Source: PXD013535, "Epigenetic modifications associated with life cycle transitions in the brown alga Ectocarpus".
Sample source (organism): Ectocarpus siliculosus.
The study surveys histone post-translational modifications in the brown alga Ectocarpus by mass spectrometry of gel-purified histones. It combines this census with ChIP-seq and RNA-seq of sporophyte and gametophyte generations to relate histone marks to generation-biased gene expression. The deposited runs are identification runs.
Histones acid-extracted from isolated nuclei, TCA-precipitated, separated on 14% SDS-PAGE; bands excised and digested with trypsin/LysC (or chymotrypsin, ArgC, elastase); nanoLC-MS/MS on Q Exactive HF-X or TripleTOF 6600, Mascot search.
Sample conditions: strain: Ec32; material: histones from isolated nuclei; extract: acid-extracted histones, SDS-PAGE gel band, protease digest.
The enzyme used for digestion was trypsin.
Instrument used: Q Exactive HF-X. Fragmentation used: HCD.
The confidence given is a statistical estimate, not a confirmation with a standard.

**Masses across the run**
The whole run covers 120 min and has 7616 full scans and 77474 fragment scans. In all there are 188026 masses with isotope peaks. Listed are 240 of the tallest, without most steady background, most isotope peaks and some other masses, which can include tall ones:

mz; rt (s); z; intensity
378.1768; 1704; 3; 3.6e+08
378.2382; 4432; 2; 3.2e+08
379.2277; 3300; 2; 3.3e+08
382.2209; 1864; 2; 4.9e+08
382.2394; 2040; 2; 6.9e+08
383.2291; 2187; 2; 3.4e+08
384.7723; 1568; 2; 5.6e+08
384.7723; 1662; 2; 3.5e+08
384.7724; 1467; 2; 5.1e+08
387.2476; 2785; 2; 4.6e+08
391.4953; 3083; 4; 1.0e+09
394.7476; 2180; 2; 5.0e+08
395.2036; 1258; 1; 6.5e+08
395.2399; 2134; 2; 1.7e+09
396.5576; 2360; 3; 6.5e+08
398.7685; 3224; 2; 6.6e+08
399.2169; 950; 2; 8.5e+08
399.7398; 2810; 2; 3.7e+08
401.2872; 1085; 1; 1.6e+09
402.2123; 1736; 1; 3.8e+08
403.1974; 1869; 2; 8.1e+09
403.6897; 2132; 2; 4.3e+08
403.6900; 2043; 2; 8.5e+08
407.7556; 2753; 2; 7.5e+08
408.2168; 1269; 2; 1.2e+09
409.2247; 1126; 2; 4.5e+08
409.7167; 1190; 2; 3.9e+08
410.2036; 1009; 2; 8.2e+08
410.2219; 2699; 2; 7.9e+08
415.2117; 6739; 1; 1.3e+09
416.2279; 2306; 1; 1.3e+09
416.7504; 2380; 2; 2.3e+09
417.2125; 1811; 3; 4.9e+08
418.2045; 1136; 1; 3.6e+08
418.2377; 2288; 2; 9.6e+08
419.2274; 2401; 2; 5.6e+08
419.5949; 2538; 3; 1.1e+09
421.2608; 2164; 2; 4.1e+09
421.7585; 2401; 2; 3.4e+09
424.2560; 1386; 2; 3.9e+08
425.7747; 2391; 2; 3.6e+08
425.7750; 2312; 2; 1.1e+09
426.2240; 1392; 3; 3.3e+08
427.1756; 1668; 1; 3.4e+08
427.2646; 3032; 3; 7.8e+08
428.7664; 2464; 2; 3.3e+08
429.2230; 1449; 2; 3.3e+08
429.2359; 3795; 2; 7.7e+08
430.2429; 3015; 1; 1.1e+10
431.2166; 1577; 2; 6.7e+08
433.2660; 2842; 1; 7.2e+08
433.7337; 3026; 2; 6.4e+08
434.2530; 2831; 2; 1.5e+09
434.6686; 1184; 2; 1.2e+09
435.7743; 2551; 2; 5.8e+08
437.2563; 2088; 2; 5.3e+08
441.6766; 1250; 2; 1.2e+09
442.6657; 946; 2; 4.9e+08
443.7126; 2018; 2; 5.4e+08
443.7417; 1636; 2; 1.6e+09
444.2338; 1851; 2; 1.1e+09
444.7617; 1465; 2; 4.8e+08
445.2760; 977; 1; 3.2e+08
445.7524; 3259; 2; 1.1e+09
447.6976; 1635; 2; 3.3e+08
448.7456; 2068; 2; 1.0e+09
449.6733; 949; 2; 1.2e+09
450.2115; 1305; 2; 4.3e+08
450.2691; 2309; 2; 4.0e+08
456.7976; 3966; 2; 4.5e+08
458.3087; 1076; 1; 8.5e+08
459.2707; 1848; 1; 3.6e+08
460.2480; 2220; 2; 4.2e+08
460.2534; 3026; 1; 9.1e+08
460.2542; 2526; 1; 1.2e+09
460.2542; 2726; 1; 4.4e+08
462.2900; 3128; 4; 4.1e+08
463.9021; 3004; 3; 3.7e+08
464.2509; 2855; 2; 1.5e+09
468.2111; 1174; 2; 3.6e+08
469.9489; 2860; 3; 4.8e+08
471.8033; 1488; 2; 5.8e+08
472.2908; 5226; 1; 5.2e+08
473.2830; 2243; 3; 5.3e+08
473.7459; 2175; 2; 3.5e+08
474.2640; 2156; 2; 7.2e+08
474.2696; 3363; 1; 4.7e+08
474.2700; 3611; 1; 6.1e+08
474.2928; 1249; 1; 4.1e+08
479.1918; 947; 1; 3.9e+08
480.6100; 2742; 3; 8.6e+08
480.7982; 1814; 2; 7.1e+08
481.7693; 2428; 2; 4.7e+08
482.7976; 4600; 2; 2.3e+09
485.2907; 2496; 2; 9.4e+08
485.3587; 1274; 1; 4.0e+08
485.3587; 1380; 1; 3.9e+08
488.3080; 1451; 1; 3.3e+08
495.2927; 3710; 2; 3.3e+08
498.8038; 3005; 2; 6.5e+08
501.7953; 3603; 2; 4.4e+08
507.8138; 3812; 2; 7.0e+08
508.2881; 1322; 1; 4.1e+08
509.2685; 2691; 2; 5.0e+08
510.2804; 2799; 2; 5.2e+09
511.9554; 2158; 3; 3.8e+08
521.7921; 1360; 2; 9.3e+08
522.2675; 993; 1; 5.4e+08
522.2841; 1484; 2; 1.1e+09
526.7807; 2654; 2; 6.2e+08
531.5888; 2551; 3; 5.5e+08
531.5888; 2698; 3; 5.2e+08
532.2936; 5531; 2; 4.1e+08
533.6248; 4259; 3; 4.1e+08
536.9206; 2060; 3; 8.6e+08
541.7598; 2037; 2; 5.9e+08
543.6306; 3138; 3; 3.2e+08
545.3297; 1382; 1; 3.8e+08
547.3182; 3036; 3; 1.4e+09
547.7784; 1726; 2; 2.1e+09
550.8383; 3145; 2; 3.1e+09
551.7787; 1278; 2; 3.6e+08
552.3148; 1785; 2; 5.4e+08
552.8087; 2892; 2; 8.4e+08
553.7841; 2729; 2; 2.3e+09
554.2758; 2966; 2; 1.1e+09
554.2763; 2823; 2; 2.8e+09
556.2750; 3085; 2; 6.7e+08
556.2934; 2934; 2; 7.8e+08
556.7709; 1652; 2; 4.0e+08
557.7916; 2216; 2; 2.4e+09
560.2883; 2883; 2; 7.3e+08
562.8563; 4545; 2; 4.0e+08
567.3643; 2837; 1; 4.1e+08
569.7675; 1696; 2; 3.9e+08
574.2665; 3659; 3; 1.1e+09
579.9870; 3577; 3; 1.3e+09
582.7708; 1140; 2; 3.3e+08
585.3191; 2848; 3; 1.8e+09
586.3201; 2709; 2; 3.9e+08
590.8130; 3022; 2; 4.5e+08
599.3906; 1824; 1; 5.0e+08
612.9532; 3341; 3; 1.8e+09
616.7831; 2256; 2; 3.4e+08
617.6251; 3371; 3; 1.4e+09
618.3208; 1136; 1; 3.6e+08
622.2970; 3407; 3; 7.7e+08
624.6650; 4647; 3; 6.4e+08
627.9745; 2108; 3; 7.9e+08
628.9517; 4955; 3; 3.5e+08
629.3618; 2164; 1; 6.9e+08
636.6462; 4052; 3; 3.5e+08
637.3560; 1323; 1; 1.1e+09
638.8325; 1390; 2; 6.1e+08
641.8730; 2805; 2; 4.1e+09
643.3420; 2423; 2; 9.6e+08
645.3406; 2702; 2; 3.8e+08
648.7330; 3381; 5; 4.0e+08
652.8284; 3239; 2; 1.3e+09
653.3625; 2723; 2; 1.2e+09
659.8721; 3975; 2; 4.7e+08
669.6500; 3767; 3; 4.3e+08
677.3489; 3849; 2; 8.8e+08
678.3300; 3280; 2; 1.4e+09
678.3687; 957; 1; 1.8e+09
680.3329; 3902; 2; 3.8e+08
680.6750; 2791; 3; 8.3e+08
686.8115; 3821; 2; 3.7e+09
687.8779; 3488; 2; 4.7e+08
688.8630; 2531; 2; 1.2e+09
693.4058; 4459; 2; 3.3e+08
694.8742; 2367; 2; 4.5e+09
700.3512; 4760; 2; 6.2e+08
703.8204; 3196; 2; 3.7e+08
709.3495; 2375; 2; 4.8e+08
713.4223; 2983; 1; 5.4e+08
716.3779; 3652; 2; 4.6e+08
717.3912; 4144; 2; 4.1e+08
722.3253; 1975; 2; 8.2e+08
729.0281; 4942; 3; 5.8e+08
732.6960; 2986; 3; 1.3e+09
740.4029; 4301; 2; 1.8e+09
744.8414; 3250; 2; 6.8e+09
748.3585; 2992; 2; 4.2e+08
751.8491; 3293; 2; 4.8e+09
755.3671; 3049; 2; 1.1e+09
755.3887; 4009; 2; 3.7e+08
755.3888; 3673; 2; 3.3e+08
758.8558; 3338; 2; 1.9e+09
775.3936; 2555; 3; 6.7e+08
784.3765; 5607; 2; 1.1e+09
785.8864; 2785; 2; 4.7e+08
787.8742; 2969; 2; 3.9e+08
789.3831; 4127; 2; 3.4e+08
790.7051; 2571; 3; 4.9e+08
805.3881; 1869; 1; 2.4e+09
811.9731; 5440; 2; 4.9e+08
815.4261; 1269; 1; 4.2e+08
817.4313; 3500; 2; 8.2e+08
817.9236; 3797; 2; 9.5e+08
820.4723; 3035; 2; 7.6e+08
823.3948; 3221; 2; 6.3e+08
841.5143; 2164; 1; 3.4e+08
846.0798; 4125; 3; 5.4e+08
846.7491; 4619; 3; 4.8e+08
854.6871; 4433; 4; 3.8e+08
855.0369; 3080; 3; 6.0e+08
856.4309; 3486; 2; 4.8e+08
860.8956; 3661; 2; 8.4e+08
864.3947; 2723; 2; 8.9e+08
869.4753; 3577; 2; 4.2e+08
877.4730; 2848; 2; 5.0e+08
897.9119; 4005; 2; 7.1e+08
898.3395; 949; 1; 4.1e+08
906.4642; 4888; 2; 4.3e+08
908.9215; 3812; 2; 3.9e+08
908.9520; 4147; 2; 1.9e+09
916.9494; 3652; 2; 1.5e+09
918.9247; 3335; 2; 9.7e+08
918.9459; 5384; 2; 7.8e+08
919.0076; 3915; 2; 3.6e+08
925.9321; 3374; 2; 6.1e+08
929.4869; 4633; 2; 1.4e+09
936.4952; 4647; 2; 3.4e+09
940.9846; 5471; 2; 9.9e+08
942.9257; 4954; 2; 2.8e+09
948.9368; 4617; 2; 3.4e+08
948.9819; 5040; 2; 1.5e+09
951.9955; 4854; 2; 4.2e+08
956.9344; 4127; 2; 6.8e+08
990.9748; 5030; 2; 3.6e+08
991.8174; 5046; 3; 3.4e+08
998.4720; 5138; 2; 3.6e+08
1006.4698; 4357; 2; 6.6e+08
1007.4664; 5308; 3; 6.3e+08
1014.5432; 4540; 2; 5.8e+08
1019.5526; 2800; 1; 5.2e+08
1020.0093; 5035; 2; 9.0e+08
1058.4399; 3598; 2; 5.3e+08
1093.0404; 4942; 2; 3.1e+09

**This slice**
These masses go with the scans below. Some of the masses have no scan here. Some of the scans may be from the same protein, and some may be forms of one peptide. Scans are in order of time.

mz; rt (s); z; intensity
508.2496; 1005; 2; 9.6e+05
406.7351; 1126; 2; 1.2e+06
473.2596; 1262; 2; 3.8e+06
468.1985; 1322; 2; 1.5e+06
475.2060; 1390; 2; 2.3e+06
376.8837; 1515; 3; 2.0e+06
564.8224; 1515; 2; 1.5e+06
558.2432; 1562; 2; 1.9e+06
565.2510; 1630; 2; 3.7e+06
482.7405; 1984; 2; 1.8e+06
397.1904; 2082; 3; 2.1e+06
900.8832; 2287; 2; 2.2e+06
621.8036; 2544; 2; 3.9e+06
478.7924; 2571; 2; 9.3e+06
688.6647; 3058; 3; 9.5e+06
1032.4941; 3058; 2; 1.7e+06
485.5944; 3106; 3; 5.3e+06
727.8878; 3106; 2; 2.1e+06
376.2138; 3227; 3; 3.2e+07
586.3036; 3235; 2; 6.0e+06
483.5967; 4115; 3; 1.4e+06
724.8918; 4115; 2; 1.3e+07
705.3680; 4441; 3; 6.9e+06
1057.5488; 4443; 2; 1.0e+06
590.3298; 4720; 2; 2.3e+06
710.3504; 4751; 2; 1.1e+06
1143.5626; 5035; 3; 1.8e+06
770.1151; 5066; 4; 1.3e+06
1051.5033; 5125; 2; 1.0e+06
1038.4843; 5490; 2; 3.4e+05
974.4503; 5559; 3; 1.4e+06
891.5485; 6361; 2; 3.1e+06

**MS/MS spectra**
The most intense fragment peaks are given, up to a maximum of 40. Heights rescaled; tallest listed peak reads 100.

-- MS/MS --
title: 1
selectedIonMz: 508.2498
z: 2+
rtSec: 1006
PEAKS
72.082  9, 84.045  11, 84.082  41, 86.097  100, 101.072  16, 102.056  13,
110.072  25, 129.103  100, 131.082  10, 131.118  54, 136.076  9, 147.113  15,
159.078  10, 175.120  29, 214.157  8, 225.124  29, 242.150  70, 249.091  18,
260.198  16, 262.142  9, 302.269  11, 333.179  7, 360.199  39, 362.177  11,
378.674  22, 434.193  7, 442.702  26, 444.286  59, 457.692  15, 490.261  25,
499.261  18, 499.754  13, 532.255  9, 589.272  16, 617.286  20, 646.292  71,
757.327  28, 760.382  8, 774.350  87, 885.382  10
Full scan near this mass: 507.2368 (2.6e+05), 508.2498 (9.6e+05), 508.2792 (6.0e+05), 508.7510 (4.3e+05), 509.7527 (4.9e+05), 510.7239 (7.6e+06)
Assigned peaks: 175.120 is y1, 532.255 is y6, 589.272 is y7, 646.292 is y8, 774.350 is y10, 242.150 is b3, 757.327 is y10-NH3, 378.674 is y10-H2O²⁺, 214.157 is a3, 72.082 is imm V
Putative peptide: AAVAGGGGGGDAR [probable, 90%]
Source protein: Formin-like 3 (FOL3, D8LKU4)

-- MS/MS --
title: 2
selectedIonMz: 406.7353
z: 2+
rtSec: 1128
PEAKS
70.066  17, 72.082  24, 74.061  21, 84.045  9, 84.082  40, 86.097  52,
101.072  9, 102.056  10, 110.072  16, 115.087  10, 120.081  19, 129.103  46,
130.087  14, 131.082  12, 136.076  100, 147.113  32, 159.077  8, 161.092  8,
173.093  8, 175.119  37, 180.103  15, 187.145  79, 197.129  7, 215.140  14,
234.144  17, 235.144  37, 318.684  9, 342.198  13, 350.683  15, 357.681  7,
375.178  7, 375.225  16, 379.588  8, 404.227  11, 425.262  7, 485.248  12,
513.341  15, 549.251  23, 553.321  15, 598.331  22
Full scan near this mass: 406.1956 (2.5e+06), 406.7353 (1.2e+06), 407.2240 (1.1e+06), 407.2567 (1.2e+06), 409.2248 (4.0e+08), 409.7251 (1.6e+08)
Assigned peaks: 147.113 is y1, 234.144 is y2, 485.248 is y5, 598.331 is y6, 215.140 is b2, 129.103 is y1-H2O, 130.087 is y1-NH3, 197.129 is b2-H2O, 74.061 is a1, 187.145 is a2, 84.082 is imm K-NH3, 86.097 is imm L/I, 110.072 is imm H
Putative peptide: TIIGHGSK [confident, 99%]
Source protein: transketolase (Esi_0198_0021, D8LHQ1)

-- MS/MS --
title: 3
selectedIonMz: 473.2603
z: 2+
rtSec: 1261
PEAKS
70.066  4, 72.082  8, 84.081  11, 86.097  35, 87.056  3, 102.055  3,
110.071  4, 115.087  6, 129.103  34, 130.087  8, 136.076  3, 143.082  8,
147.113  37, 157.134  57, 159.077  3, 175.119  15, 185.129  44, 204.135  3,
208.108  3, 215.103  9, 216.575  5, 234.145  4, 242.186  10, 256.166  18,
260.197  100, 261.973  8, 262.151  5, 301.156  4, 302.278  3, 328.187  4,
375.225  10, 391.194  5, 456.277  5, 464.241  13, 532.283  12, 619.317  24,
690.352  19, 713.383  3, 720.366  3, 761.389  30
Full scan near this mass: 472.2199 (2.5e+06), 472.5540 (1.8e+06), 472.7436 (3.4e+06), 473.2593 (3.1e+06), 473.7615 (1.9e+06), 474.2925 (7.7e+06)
Assigned peaks: 175.119 is y1, 532.283 is y5, 619.317 is y6, 690.352 is y7, 761.389 is y8, 185.129 is b2, 256.166 is b3, 301.156 is y6-H2O²⁺, 157.134 is a2, 115.087 is AA-CO internal, 143.082 is AA internal, 159.077 is AS internal, 86.097 is imm L/I
Putative peptide: ALAASGTQAR [likely, 80%]
Source protein: transketolase (Esi_0198_0021, D8LHQ1), if the peptide is right

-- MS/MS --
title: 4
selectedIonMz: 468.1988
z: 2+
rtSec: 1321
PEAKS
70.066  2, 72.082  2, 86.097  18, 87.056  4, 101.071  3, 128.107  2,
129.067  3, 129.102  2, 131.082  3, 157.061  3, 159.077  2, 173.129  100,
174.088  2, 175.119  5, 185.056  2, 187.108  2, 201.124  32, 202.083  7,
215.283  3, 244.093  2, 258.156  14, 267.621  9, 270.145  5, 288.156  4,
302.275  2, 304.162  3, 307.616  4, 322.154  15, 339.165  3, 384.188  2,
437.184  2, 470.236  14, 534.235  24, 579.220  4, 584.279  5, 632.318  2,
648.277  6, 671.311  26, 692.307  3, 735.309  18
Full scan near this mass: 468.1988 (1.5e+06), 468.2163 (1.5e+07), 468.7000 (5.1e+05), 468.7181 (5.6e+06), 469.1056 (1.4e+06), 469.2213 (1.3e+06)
Assigned peaks: 175.119 is y1, 304.162 is y2, 579.220 is y4, 692.307 is y5, 129.067 is b2, 244.093 is b3, 339.165 is b4-H2O, 101.071 is a2, 86.097 is imm L/I
Putative peptide: GADIDC[Carbamidomethyl]ER [probable, 90%]
Source protein: Uncharacterized protein (Esi_0082_0016, D8LTG8)
Likely co-fragmented peptide: SLSNPDM[Oxidation]R [z=2] - 201.124 is b2, 288.156 is b3, 322.154 is y2, 437.184 is y3, 534.235 is y4, 648.277 is y5, 735.309 is y6

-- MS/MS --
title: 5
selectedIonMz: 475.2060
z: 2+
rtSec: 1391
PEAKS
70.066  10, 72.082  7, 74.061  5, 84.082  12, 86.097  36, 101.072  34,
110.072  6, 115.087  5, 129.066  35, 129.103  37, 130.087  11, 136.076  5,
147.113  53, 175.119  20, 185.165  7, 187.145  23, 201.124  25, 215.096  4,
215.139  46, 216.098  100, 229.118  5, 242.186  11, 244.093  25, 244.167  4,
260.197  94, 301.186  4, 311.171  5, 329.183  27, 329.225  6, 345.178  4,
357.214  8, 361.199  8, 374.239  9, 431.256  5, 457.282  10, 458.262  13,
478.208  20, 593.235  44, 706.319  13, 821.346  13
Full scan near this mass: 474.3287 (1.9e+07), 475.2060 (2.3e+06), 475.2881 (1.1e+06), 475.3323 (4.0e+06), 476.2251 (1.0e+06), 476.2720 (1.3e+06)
Against scan 4, this peptide measures about 14.01 Da heavier. Recurring here: that scan's b2, b3 and y1. Moved by the same mass: scan 4's y4 to 593.235, y5 to 706.319.
Assigned peaks: 175.119 is y1, 478.208 is y3, 593.235 is y4, 706.319 is y5, 821.346 is y6, 129.066 is b2, 244.093 is b3, 101.072 is a2, 216.098 is a3, 201.124 is DI-CO internal, 229.118 is DI internal, 86.097 is imm L/I
Putative peptide: GADIDC[Propionamide]ER [likely, 75%]
Source protein: Uncharacterized protein (Esi_0082_0016, D8LTG8), if the peptide is right

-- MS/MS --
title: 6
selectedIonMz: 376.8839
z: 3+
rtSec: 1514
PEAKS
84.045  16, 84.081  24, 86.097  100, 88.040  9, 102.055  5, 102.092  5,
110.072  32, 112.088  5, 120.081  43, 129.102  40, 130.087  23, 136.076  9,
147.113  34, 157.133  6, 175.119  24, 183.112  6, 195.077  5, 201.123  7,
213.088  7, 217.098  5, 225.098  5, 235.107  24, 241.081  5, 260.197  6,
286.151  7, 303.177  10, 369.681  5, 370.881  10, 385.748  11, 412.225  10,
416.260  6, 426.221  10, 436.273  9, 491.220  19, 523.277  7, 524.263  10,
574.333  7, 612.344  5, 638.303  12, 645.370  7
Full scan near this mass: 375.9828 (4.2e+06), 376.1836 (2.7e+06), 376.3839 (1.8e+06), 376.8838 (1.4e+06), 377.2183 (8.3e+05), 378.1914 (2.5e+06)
Assigned peaks: 147.113 is y1, 260.197 is y2, 385.748 is y7²⁺, 436.273 is y8²⁺, 129.102 is y1-H2O, 130.087 is y1-NH3, 241.081 is b2-NH3, 369.681 is b7-H2O²⁺, 426.221 is b8-H2O²⁺, 370.881 is parent-H2O³⁺, 84.045 is imm E-H2O, 84.081 is imm K-NH3, 86.097 is imm L/I, 102.055 is imm E, 112.088 is imm R-NH3
Putative peptide: QETGRPSIIK [probable, 90%]
Source protein: transketolase (Esi_0198_0021, D8LHQ1)

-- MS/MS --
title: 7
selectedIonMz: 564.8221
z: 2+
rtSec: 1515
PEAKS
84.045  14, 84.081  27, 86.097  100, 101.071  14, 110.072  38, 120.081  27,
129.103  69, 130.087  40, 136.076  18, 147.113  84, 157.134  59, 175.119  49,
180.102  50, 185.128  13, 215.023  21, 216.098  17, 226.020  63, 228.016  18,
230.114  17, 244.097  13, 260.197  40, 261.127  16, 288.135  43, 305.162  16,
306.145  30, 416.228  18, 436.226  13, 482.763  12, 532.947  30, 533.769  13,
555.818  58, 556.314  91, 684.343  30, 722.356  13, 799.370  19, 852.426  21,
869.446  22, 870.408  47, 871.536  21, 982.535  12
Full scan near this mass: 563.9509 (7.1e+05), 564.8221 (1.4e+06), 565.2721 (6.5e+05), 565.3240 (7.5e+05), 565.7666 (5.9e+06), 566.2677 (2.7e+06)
Assigned peaks: 147.113 is y1, 260.197 is y2, 871.536 is y8, 869.446 is b8, 982.535 is b9, 129.103 is y1-H2O, 130.087 is y1-NH3, 852.426 is b8-NH3, 482.763 is b9-H2O²⁺, 101.071 is a1, 230.114 is a2, 555.818 is parent-H2O²⁺, 556.314 is parent-NH3²⁺, 84.045 is imm E-H2O, 84.081 is imm K-NH3, 86.097 is imm L/I
Putative peptide: QETGRPSIIK [probable, 90%]
Source protein: transketolase (Esi_0198_0021, D8LHQ1)
Likely co-fragmented peptide: LM[Oxidation]ADGPNPGSR [z=2] - 175.119 is y1, 261.127 is b2, 416.228 is y4, 684.343 is y7, 799.370 is y8, 870.408 is y9

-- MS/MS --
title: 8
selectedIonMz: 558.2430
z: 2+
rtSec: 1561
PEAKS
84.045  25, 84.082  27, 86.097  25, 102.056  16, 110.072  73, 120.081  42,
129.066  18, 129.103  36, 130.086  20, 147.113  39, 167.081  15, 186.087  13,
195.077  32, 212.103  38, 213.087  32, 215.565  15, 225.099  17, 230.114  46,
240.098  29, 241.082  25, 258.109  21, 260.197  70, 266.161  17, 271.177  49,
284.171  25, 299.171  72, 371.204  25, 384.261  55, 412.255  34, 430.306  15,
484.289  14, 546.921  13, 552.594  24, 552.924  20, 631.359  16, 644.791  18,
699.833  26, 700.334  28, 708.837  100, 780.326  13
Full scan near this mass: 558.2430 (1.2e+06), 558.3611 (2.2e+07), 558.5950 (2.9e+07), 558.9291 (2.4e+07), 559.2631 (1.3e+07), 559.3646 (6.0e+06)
Assigned peaks: 780.326 is y7, 84.045 is imm E-H2O, 102.056 is imm E, 120.081 is imm F
Putative peptide: TSFGTEGC[Carbamidomethyl]TR [possible, 60%]
Source protein: Uncharacterized protein (Esi_0082_0016, D8LTG8), if the peptide is right

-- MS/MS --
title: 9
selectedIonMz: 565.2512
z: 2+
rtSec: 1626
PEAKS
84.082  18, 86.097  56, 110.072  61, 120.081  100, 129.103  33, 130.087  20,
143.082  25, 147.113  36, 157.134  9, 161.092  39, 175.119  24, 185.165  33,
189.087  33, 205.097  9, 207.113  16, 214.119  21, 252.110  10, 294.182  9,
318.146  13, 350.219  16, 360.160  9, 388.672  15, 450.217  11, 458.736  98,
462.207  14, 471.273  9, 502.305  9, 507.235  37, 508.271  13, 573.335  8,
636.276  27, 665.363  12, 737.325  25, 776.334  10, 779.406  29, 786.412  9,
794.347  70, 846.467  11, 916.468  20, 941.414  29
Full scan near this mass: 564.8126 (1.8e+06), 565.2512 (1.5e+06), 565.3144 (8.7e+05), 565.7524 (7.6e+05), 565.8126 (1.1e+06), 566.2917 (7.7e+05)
Assigned peaks: 175.119 is y1, 450.217 is y3, 507.235 is y4, 636.276 is y5, 737.325 is y6, 794.347 is y7, 941.414 is y8, 189.087 is b2, 360.160 is y6-H2O²⁺, 776.334 is y7-H2O, 388.672 is y7-H2O²⁺, 462.207 is y8-H2O²⁺, 318.146 is b3-H2O, 161.092 is a2, 205.097 is FG internal, 120.081 is imm F
Putative peptide: TSFGTEGC[Propionamide]TR [likely, 75%]
Source protein: Uncharacterized protein (Esi_0082_0016, D8LTG8), if the peptide is right

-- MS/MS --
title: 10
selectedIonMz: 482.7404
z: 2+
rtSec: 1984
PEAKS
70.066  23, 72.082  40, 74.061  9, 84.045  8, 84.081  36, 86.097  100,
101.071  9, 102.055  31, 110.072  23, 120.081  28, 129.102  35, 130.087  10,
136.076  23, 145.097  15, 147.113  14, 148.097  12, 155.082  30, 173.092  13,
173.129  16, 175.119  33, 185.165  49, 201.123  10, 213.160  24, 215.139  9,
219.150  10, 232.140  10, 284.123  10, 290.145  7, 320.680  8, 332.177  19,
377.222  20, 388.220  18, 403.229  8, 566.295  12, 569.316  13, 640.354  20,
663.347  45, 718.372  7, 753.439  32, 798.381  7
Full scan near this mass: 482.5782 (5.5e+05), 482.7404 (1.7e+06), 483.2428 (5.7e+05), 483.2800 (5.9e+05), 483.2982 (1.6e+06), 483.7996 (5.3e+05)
Assigned peaks: 175.119 is y1, 290.145 is y2, 403.229 is y3, 566.295 is y4, 663.347 is y5, 332.177 is y5²⁺, 173.092 is b2, 155.082 is b2-H2O, 284.123 is b3-H2O, 145.097 is a2, 70.066 is imm P, 74.061 is imm T, 84.045 is imm E-H2O, 86.097 is imm L/I, 102.055 is imm E, 136.076 is imm Y
Putative peptide: ATEPYLDR [confident, 99%]
Source protein: SAM-dependent methyltransferases (Esi_0113_0047, D8LD42)

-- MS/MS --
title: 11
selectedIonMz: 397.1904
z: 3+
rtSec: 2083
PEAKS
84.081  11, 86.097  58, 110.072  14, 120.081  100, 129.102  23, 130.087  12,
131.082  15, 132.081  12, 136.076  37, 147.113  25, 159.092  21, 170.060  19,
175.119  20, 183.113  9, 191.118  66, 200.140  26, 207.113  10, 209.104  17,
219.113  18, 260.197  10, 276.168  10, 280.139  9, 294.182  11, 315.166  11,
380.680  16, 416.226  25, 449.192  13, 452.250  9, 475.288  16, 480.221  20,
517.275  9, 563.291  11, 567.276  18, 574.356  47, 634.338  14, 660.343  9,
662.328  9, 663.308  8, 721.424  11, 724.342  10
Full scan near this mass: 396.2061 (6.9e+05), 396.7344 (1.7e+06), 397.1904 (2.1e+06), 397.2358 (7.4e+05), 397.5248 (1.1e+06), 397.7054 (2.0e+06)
Assigned peaks: 175.119 is y1, 276.168 is y2, 480.221 is y4, 724.342 is y6, 416.226 is y4-CH4SO, 563.291 is y5-CH4SO, 660.343 is y6-CH4SO, 280.139 is AHA internal, 110.072 is imm H, 120.081 is imm F, 159.092 is imm W
Putative peptide: WAHAPFGM[Oxidation]TR [probable, 90%]
Source protein: transketolase (Esi_0198_0021, D8LHQ1)

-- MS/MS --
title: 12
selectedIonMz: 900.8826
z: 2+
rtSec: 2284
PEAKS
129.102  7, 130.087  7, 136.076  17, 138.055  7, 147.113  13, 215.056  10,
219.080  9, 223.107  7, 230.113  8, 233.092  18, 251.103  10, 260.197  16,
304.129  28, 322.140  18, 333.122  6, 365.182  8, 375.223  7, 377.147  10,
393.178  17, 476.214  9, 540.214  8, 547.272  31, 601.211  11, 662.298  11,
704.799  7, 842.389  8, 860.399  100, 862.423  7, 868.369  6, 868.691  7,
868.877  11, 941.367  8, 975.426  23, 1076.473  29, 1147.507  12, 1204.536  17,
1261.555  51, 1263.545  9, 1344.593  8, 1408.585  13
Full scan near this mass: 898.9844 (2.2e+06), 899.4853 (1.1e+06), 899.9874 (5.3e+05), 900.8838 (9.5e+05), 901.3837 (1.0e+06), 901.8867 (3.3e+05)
Assigned peaks: 147.113 is y1, 260.197 is y2, 375.223 is y3, 547.272 is y5, 662.298 is y6, 860.399 is y8, 975.426 is y9, 1076.473 is y10, 1147.507 is y11, 1204.536 is y12, 1261.555 is y13, 1408.585 is y14, 704.799 is y14²⁺, 251.103 is b2, 322.140 is b3, 393.178 is b4, 540.214 is b5, 941.367 is b10, 129.102 is y1-H2O, 130.087 is y1-NH3, 842.389 is y8-H2O, 1344.593 is y14-CH4SO, 233.092 is b2-H2O, 304.129 is b3-H2O, 476.214 is b5-CH4SO, 223.107 is a2, 365.182 is a4, 219.080 is AM[Oxidation] internal, 230.113 is SAA internal, 333.122 is AM[Oxidation]GG internal, 377.147 is SAAM[Oxidation] internal, 601.211 is PTDGDD internal, 136.076 is imm Y
Putative peptide: YSAAM[Oxidation]GGATDPTDGDDIK [confident, 99%]
Source protein: Uncharacterized protein (Esi_0082_0016, D8LTG8)

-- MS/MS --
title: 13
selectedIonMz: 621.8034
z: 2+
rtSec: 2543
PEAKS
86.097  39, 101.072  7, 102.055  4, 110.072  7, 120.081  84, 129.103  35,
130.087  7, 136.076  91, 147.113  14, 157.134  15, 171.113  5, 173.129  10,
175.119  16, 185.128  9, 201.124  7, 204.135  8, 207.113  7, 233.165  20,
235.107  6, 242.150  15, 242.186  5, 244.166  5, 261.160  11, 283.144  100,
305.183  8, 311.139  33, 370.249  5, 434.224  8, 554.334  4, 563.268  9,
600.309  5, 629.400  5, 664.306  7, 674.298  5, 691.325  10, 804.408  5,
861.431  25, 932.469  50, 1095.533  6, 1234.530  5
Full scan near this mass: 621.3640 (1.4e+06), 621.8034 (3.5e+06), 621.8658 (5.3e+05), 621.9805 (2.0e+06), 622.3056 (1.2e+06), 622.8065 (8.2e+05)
Assigned peaks: 147.113 is y1, 305.183 is y3, 434.224 is y4, 563.268 is y5, 691.325 is y6, 804.408 is y7, 861.431 is y8, 932.469 is y9, 1095.533 is y10, 311.139 is b2, 129.103 is y1-H2O, 130.087 is y1-NH3, 201.124 is y2-NH3, 674.298 is y6-NH3, 283.144 is a2, 171.113 is GL internal, 207.113 is YA-CO internal, 235.107 is YA internal, 242.150 is LQ internal, 86.097 is imm L/I, 101.072 is imm Q, 102.055 is imm E, 120.081 is imm F, 136.076 is imm Y
Putative peptide: FYAGLQEESAK [confident, 99%]
Source protein: transketolase (Esi_0198_0021, D8LHQ1)

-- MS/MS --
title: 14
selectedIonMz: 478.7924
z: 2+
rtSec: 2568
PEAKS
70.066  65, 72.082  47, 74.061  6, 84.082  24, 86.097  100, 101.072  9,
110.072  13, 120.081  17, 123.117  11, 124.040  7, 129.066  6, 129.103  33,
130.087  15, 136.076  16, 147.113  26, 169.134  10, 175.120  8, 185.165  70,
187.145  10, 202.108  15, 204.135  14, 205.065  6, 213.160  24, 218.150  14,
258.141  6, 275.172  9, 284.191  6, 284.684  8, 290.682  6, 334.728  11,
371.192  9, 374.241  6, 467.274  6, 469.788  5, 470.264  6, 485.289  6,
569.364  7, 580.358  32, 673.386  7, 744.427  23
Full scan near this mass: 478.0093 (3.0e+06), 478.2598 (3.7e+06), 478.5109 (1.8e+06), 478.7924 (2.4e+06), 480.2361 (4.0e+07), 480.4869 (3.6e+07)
Assigned peaks: 147.113 is y1, 275.172 is y2, 374.241 is y3, 673.386 is y6, 744.427 is y7, 213.160 is b2, 470.264 is b5, 129.103 is y1-H2O, 130.087 is y1-NH3, 185.165 is a2, 469.788 is parent-H2O²⁺, 371.192 is LAAD internal, 72.082 is imm V, 84.082 is imm K-NH3, 86.097 is imm L/I, 101.072 is imm Q
Putative peptide: VLAADIVQK [confident, 99%]
Source protein: transketolase (Esi_0198_0021, D8LHQ1)

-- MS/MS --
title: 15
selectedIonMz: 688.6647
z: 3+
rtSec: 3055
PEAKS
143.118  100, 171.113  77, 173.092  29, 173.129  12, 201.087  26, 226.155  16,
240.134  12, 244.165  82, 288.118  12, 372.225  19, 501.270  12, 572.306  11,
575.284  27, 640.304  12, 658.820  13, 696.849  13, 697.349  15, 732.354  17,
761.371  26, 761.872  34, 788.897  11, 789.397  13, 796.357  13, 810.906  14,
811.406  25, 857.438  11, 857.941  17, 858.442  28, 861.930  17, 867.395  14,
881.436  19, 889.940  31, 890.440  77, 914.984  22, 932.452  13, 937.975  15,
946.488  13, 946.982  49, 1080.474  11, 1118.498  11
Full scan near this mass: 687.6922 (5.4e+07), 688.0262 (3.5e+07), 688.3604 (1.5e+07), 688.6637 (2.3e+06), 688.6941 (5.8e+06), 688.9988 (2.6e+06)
Assigned peaks: 796.357 is y7, 867.395 is y8, 1118.498 is y10, 658.820 is y12²⁺, 732.354 is y13²⁺, 788.897 is y14²⁺, 932.452 is y17²⁺, 201.087 is b2, 946.488 is b9, 173.092 is a2, 789.397 is y14²⁺ isotope
Putative peptide: AETGELFVVNHAYSQGGER [probable, 90%]
Source protein: Uncharacterized protein (Esi_0082_0016, D8LTG8)

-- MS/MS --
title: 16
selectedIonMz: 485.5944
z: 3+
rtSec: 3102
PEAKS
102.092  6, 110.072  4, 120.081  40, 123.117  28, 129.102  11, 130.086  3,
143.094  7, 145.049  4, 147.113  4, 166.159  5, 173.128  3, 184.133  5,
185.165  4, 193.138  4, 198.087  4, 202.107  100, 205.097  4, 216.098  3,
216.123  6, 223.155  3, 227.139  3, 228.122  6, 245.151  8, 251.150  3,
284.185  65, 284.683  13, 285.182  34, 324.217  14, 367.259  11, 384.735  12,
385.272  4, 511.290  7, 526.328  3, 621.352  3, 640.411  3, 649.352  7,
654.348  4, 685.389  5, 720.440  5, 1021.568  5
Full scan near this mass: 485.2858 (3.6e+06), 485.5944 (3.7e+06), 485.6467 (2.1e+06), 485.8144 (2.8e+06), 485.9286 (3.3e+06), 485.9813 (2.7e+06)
Assigned peaks: 147.113 is y1, 649.352 is y5, 1021.568 is y8, 511.290 is y8²⁺, 654.348 is y12²⁺, 205.097 is b2, 129.102 is y1-H2O, 130.086 is y1-NH3, 120.081 is imm F
Putative peptide: FGASAPFKPLYEK [probable, 90%]
Source protein: transketolase (Esi_0198_0021, D8LHQ1)

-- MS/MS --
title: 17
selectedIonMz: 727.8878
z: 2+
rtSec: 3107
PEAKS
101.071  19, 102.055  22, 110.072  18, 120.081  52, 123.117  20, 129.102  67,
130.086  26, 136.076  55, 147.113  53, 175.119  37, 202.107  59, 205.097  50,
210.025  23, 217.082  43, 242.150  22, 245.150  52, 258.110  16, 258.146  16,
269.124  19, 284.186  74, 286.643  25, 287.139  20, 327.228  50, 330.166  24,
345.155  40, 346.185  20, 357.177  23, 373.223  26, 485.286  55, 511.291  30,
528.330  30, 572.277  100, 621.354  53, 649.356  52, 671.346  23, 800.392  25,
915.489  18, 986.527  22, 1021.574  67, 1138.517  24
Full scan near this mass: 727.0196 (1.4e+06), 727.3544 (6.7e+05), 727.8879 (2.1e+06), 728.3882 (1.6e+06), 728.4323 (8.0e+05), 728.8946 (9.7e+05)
Same neutral mass as scan 16, in a different charge state and at about the same time. The peaks in common include scan 16's b2, y1, y5, y8 and y8²⁺.
Assigned peaks: 147.113 is y1, 649.356 is y5, 1021.574 is y8, 511.291 is y8²⁺, 205.097 is b2, 129.102 is y1-H2O, 130.086 is y1-NH3, 258.146 is y2-H2O, 345.155 is b4-H2O, 373.223 is PFK internal, 102.055 is imm E, 120.081 is imm F, 136.076 is imm Y
Putative peptide: FGASAPFKPLYEK [probable, 90%]
Source protein: transketolase (Esi_0198_0021, D8LHQ1)
Likely co-fragmented peptide: AAENHGISVEELQEVPEGNR [z=3] - 175.119 is y1, 346.185 is y3, 572.277 is y5, 671.346 is y6, 800.392 is y7

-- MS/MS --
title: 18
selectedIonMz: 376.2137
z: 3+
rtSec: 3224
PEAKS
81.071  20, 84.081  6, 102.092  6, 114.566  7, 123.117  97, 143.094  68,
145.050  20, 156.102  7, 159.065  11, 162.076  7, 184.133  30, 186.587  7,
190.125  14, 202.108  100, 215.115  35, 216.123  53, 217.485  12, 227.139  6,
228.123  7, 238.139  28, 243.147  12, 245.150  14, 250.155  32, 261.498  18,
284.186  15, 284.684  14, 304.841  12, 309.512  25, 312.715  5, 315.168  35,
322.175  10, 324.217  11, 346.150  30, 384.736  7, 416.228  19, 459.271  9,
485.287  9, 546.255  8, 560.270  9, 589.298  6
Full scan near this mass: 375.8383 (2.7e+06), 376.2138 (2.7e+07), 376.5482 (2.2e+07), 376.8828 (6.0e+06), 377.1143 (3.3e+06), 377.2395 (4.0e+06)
Assigned peaks: none made
Putative peptide: none found

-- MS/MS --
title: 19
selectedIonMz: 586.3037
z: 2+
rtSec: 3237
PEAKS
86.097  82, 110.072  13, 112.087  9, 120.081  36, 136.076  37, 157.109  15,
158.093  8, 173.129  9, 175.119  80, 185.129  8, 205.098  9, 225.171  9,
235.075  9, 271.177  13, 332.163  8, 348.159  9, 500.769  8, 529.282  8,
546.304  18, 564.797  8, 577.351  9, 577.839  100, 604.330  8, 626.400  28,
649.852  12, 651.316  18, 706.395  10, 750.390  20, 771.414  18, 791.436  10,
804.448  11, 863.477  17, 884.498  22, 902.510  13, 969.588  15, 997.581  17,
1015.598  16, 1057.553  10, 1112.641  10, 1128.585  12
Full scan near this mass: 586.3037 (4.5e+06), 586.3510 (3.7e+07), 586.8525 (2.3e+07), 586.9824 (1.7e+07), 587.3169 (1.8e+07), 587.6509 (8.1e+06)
Assigned peaks: 604.330 is y5, 804.448 is y7, 205.098 is b2, 86.097 is imm L/I, 120.081 is imm F, 136.076 is imm Y
Putative peptide: FGYTVENLTK [probable, 90%]
Source protein: transketolase (Esi_0198_0021, D8LHQ1)
Likely co-fragmented peptide: RLFEGPALLR [z=2] - 175.119 is y1, 546.304 is b4, 626.400 is y6, 771.414 is b7, 884.498 is b8, 902.510 is y8, 997.581 is b9, 1015.598 is y9

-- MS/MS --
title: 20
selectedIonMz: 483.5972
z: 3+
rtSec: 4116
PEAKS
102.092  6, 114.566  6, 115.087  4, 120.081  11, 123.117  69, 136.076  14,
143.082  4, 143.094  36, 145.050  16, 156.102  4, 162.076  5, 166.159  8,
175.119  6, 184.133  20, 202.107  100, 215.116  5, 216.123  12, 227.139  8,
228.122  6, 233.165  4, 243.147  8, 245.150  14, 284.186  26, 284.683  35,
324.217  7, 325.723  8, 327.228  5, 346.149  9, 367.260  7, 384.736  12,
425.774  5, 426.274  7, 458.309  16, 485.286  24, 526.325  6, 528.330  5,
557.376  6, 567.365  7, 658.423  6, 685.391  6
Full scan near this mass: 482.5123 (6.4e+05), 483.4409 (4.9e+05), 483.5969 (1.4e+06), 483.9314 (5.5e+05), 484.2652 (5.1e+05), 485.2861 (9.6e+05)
Assigned peaks: 175.119 is y1, 458.309 is y4, 557.376 is y5, 658.423 is y6, 143.082 is b2, 115.087 is a2, 136.076 is imm Y
Putative peptide: AAEGVEAYTVGLIR [probable, 90%]
Source protein: Uncharacterized protein (Esi_0082_0016, D8LTG8)

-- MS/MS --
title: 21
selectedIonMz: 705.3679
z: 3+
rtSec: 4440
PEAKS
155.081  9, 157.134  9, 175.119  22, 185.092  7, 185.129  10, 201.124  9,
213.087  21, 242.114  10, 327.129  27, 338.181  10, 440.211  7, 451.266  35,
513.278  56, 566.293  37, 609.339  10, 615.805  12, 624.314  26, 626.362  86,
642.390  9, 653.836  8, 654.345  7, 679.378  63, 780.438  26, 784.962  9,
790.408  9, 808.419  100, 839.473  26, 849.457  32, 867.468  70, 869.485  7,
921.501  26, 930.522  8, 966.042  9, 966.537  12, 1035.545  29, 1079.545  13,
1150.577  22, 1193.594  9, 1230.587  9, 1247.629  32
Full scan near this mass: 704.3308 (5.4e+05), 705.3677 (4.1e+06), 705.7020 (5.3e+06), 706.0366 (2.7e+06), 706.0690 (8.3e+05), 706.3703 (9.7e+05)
Assigned peaks: 175.119 is y1, 338.181 is y2, 451.266 is y3, 566.293 is y4, 679.378 is y5, 808.419 is y6, 921.501 is y7, 1035.545 is y8, 1150.577 is y9, 1247.629 is y10, 624.314 is y10²⁺, 513.278 is b4, 626.362 is b5, 780.438 is b7, 867.468 is b8, 1079.545 is b10, 1193.594 is b11, 653.836 is b12²⁺, 790.408 is y6-H2O, 1230.587 is y10-NH3, 615.805 is y10-NH3²⁺, 609.339 is b5-NH3, 849.457 is b8-H2O, 839.473 is a8, 155.081 is PG internal, 185.092 is SP internal, 213.087 is PD internal, 242.114 is PGS internal, 327.129 is PDN internal, 440.211 is PDNL internal
Putative peptide: QRLDLPGSPDNLEIDLYR [confident, 99%]
Source protein: Uncharacterized protein (Esi_0082_0016, D8LTG8)

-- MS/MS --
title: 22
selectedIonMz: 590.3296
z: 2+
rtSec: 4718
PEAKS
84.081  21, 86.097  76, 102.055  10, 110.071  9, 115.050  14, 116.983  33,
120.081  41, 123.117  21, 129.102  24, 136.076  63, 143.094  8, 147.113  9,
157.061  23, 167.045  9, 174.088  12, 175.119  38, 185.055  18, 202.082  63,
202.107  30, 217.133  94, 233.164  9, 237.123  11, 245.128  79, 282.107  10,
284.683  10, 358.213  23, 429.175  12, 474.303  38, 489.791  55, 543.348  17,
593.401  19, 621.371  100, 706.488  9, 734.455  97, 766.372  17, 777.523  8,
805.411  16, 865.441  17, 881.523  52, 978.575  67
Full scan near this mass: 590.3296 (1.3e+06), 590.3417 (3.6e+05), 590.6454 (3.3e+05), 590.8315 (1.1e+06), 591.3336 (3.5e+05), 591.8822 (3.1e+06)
Assigned peaks: 175.119 is y1, 474.303 is y4, 621.371 is y5, 734.455 is y6, 881.523 is y7, 978.575 is y8, 489.791 is y8²⁺, 202.082 is b2, 185.055 is b2-NH3, 282.107 is b3-NH3, 429.175 is b4-NH3, 174.088 is a2, 217.133 is PF-CO internal, 245.128 is PF internal, 358.213 is PFL internal, 86.097 is imm L/I, 120.081 is imm F
Putative peptide: SNPFLFSIVR [confident, 99%]
Source protein: SAM-dependent methyltransferases (Esi_0113_0047, D8LD42)

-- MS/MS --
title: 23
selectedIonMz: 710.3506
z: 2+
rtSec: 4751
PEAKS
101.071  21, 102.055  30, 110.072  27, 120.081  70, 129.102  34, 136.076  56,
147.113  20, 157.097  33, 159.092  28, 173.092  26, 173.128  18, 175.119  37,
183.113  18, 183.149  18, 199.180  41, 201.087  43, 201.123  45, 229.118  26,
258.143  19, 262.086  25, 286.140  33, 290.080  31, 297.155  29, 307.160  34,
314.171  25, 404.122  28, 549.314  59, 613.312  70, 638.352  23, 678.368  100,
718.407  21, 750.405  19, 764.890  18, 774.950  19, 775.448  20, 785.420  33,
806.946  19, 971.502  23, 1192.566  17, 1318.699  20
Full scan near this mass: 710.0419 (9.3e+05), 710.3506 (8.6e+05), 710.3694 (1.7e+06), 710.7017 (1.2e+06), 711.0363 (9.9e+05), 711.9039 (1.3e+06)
Assigned peaks: 147.113 is y1, 638.352 is y5, 785.420 is y6, 971.502 is y7, 157.097 is b2, 286.140 is b3, 129.102 is a2, 258.143 is a3, 101.071 is imm Q, 102.055 is imm E, 120.081 is imm F, 136.076 is imm Y, 159.092 is imm W
Putative peptide: VGEYWFSYLQK [confident, 99%]
Source protein: Prolyl endopeptidase (Esi_0020_0170, D8LI02)

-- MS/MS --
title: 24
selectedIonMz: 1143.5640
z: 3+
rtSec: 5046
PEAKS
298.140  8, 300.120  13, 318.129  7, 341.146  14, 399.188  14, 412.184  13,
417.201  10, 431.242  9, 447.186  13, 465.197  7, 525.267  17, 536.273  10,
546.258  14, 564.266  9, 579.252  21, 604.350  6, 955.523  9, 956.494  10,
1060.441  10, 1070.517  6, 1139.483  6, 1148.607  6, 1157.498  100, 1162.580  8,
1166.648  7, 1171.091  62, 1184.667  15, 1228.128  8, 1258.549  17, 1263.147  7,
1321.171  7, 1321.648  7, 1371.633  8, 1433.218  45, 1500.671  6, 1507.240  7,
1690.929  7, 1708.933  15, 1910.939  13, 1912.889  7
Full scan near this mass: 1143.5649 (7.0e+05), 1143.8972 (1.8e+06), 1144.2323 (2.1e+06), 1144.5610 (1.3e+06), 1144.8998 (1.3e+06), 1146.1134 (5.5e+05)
Assigned peaks: 1060.441 is y9, 1157.498 is y10, 579.252 is y10²⁺, 1258.549 is y11, 1371.633 is y12, 1500.671 is y13, 1910.939 is y17, 1171.091 is y21²⁺, 1263.147 is y23²⁺, 1433.218 is y26²⁺, 417.201 is b4, 564.266 is b5, 1139.483 is y10-H2O, 1162.580 is y21-NH3²⁺, 298.140 is b3-H2O, 399.188 is b4-H2O, 546.258 is b5-H2O, 1070.517 is b10-H2O, 956.494 is b18-NH3²⁺, 536.273 is a5, 300.120 is SET-H2O internal, 318.129 is SET internal, 341.146 is PQD internal, 412.184 is PQDA internal, 431.242 is PPVH internal, 465.197 is SETF internal, 525.267 is PQDAL internal
Putative peptide: VSETFPQDALPPVHPSLLELTPPQEEDEEGK [probable, 90%]
Source protein: Uncharacterized protein (Esi_0082_0016, D8LTG8)

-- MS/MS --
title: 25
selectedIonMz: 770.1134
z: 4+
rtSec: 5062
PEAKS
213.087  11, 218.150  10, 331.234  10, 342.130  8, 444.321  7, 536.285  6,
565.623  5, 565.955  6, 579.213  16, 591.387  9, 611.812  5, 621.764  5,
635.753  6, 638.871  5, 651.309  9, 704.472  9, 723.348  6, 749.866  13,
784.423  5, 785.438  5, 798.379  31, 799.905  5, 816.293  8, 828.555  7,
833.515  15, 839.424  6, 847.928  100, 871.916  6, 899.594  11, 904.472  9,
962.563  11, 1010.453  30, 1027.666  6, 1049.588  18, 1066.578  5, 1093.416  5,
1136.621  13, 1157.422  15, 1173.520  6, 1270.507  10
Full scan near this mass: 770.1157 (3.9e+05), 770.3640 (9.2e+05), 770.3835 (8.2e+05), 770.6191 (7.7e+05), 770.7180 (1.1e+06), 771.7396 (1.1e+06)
Assigned peaks: 611.812 is y11²⁺, 749.866 is y13²⁺, 847.928 is y15²⁺, 565.623 is y15³⁺, 904.472 is y16²⁺, 816.293 is b6, 1157.422 is b9, 579.213 is b9²⁺, 1270.507 is b10, 635.753 is b10²⁺, 839.424 is y15-NH3²⁺, 342.130 is PED internal, 565.955 is y15³⁺ isotope
Putative peptide: YRDM[Oxidation]M[Oxidation]SPEDIIPVFEGVFVASSDERR [possible, 60%]
Source protein: Uncharacterized protein (Esi_0082_0016, D8LTG8), if the peptide is right

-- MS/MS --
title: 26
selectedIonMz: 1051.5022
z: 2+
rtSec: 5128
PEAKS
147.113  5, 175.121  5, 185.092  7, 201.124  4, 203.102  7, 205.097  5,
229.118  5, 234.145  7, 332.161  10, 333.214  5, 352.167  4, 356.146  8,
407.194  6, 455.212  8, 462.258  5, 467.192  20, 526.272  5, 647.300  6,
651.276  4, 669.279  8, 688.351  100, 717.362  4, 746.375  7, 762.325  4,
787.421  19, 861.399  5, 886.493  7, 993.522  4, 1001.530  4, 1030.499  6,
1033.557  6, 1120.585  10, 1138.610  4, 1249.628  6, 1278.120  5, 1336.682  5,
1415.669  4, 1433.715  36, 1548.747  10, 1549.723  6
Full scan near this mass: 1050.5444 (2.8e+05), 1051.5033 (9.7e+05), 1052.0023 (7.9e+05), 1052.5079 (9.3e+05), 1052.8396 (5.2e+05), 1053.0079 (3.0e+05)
Assigned peaks: 147.113 is y1, 234.145 is y2, 333.214 is y3, 462.258 is y4, 688.351 is y6, 787.421 is y7, 886.493 is y8, 1033.557 is y9, 1120.585 is y10, 1249.628 is y11, 1336.682 is y12, 1433.715 is y13, 717.362 is y13²⁺, 1548.747 is y14, 203.102 is b2, 407.194 is b4, 669.279 is b6, 185.092 is b2-H2O, 332.161 is b3-H2O, 651.276 is b6-H2O, 201.124 is EV-CO internal, 205.097 is FG internal, 229.118 is EV internal, 352.167 is FGF internal, 356.146 is PEE internal, 455.212 is VPEE internal, 467.192 is FGFD internal, 647.300 is PSESFV internal
Putative peptide: TTFGFDPSESFVVPEEVSK [confident, 99%]
Source protein: transketolase (Esi_0198_0021, D8LHQ1)

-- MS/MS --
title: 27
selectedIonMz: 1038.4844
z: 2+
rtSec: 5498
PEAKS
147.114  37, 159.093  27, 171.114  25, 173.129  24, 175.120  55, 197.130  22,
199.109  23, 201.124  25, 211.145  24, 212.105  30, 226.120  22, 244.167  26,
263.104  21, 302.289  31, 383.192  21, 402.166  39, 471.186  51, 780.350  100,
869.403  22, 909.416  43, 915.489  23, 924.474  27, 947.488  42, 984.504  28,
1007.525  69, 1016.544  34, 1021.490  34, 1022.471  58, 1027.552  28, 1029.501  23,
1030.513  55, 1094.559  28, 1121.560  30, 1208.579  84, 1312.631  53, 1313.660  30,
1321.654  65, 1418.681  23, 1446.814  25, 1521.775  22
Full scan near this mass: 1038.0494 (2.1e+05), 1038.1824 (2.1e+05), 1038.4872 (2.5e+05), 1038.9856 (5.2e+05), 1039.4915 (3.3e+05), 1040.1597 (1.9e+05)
Assigned peaks: none made
Putative peptide: none found

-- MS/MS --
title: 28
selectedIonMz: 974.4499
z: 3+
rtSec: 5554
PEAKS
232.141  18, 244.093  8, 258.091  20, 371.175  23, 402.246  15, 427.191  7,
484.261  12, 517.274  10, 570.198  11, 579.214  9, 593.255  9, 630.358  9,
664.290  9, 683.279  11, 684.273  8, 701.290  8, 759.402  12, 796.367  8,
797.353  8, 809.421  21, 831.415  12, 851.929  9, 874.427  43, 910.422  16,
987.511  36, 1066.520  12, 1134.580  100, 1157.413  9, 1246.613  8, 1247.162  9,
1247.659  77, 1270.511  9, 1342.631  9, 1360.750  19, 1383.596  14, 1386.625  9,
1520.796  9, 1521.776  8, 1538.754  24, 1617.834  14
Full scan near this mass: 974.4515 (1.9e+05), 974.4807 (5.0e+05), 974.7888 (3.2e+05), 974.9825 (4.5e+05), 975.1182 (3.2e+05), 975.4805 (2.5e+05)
Assigned peaks: 593.255 is y5, 664.290 is y6, 910.422 is y8, 1066.520 is y10, 1342.631 is y12, 1538.754 is y14, 579.214 is b9²⁺, 1270.511 is b10, 1383.596 is b11
Putative peptide: YRDM[Oxidation]M[Oxidation]SPEDIIPVFEGVFVASSDER [probable, 90%]
Source protein: Uncharacterized protein (Esi_0082_0016, D8LTG8)
Likely co-fragmented peptide: ENSPC[Carbamidomethyl]IIFIDEIDAVGR [z=2] - 232.141 is y2, 244.093 is b2, 402.246 is y4, 517.274 is y5, 630.358 is y6, 701.290 is b6, 759.402 is y7, 874.427 is y8, 987.511 is y9, 1134.580 is y10, 1247.659 is y11, 1360.750 is y12, 1617.834 is y14

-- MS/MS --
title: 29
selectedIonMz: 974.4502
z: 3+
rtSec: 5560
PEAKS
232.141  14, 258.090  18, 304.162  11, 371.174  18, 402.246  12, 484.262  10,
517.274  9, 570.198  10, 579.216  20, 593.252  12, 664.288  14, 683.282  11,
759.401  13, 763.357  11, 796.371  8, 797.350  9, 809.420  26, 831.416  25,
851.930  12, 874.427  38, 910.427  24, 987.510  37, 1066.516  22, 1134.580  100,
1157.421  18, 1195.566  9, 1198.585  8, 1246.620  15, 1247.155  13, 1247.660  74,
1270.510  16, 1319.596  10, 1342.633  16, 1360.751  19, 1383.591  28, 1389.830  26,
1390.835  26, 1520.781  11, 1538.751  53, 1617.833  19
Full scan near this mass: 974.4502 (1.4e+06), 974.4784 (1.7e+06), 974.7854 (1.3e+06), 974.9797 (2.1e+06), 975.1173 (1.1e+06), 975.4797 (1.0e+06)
Same precursor as scan 28 and at about the same time. Recurring here: that scan's b10, b11, y5, y6, y8, y10, y12 and y14.
Assigned peaks: 304.162 is y2, 593.252 is y5, 664.288 is y6, 763.357 is y7, 910.427 is y8, 1066.516 is y10, 1195.566 is y11, 1342.633 is y12, 1538.751 is y14, 1157.421 is b9, 579.216 is b9²⁺, 1270.510 is b10, 1383.591 is b11, 1319.596 is b11-CH4SO
Putative peptide: YRDM[Oxidation]M[Oxidation]SPEDIIPVFEGVFVASSDER [probable, 90%]
Source protein: Uncharacterized protein (Esi_0082_0016, D8LTG8)
Likely co-fragmented peptide: ENSPC[Carbamidomethyl]IIFIDEIDAVGR [z=2] - 232.141 is y2, 402.246 is y4, 517.274 is y5, 759.401 is y7, 874.427 is y8, 987.510 is y9, 1134.580 is y10, 1247.660 is y11, 1360.751 is y12, 1520.781 is y13, 1617.833 is y14

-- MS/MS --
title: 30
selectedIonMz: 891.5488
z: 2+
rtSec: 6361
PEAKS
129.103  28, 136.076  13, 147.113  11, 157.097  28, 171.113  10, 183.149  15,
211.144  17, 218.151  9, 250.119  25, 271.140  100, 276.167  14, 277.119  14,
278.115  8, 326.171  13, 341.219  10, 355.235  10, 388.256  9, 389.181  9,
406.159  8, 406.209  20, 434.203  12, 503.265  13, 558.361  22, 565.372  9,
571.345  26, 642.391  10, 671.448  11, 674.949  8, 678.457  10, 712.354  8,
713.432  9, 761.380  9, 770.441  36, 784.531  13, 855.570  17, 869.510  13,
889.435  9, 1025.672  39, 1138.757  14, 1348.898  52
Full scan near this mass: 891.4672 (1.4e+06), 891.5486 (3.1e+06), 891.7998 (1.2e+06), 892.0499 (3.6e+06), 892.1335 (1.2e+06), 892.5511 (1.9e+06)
Assigned peaks: 147.113 is y1, 218.151 is y2, 388.256 is y4, 558.361 is y6, 671.448 is y7, 784.531 is y8, 855.570 is y9, 1025.672 is y11, 1138.757 is y12, 1348.898 is y14, 674.949 is y14²⁺, 157.097 is b2, 271.140 is b3, 434.203 is b4, 129.103 is a2, 406.209 is a4, 171.113 is LG internal, 183.149 is PL-CO internal, 211.144 is PL internal, 250.119 is NY-CO internal, 278.115 is NY internal, 341.219 is GLAV internal, 355.235 is LGLA internal, 565.372 is PLLGLA internal, 136.076 is imm Y
Putative peptide: GVNYPLLGLALIGLAVAK [confident, 99%]
Source protein: Uncharacterized protein (Esi_0082_0016, D8LTG8)

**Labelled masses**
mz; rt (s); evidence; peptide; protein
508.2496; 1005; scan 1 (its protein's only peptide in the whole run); AAVAGGGGGGDAR; FOL3 (rests on one peptide)
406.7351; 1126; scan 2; TIIGHGSK; transketolase (D8LHQ1)
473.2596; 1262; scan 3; ALAASGTQAR (uncertain); transketolase (D8LHQ1), if the peptide is right
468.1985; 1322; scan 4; GADIDC[Carbamidomethyl]ER; Uncharacterized protein (D8LTG8)
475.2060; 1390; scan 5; GADIDC[Propionamide]ER (uncertain); Uncharacterized protein (D8LTG8), if the peptide is right
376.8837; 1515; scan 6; QETGRPSIIK; transketolase (D8LHQ1)
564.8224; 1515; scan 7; QETGRPSIIK; transketolase (D8LHQ1)
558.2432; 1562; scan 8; TSFGTEGC[Carbamidomethyl]TR (uncertain); Uncharacterized protein (D8LTG8), if the peptide is right
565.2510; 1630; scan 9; TSFGTEGC[Propionamide]TR (uncertain); Uncharacterized protein (D8LTG8), if the peptide is right
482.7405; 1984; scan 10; ATEPYLDR; SAM-dependent methyltransferases (D8LD42)
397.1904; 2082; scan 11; WAHAPFGM[Oxidation]TR; transketolase (D8LHQ1)
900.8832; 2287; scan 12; YSAAM[Oxidation]GGATDPTDGDDIK; Uncharacterized protein (D8LTG8)
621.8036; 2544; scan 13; FYAGLQEESAK; transketolase (D8LHQ1)
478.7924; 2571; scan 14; VLAADIVQK; transketolase (D8LHQ1)
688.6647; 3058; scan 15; AETGELFVVNHAYSQGGER; Uncharacterized protein (D8LTG8)
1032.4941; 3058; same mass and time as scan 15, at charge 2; AETGELFVVNHAYSQGGER; Uncharacterized protein (D8LTG8)
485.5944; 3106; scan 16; FGASAPFKPLYEK; transketolase (D8LHQ1)
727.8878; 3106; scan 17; FGASAPFKPLYEK; transketolase (D8LHQ1)
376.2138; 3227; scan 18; unassigned; -
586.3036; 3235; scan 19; FGYTVENLTK; transketolase (D8LHQ1)
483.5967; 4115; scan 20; AAEGVEAYTVGLIR; Uncharacterized protein (D8LTG8)
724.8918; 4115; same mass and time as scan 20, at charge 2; AAEGVEAYTVGLIR; Uncharacterized protein (D8LTG8)
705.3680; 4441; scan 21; QRLDLPGSPDNLEIDLYR; Uncharacterized protein (D8LTG8)
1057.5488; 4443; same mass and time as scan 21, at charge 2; QRLDLPGSPDNLEIDLYR; Uncharacterized protein (D8LTG8)
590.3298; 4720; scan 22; SNPFLFSIVR; SAM-dependent methyltransferases (D8LD42)
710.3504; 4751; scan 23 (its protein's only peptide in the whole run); VGEYWFSYLQK; Prolyl endopeptidase (D8LI02) (rests on one peptide)
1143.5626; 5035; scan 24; VSETFPQDALPPVHPSLLELTPPQEEDEEGK; Uncharacterized protein (D8LTG8)
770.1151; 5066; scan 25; YRDM[Oxidation]M[Oxidation]SPEDIIPVFEGVFVASSDERR (uncertain); Uncharacterized protein (D8LTG8), if the peptide is right
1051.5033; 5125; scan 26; TTFGFDPSESFVVPEEVSK; transketolase (D8LHQ1)
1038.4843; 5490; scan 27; unassigned; -
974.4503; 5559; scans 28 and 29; YRDM[Oxidation]M[Oxidation]SPEDIIPVFEGVFVASSDER; Uncharacterized protein (D8LTG8)
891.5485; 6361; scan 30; GVNYPLLGLALIGLAVAK; Uncharacterized protein (D8LTG8)

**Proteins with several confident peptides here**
- Scans 2, 6, 7, 11, 13, 14, 16, 17, 19 and 26: 8 peptides of transketolase (Esi_0198_0021, D8LHQ1). These scans cover residues 20-28, 240-249, 252-259, 281-310 and 625-657 of its 690 residues. Scan 3 may belong here too.
- Scans 4, 12, 15, 20, 21, 24, 28, 29 and 30: 8 peptides of Uncharacterized protein (Esi_0082_0016, D8LTG8). These scans cover residues 20-37, 62-86, 142-160, 166-196, 423-430, 477-508 and 515-532 of its 627 residues. Scans 5, 8, 9 and 25 may belong here too.
- Scans 10 and 22: 2 peptides of SAM-dependent methyltransferases (Esi_0113_0047, D8LD42). These scans cover residues 344-361 of its 422 residues.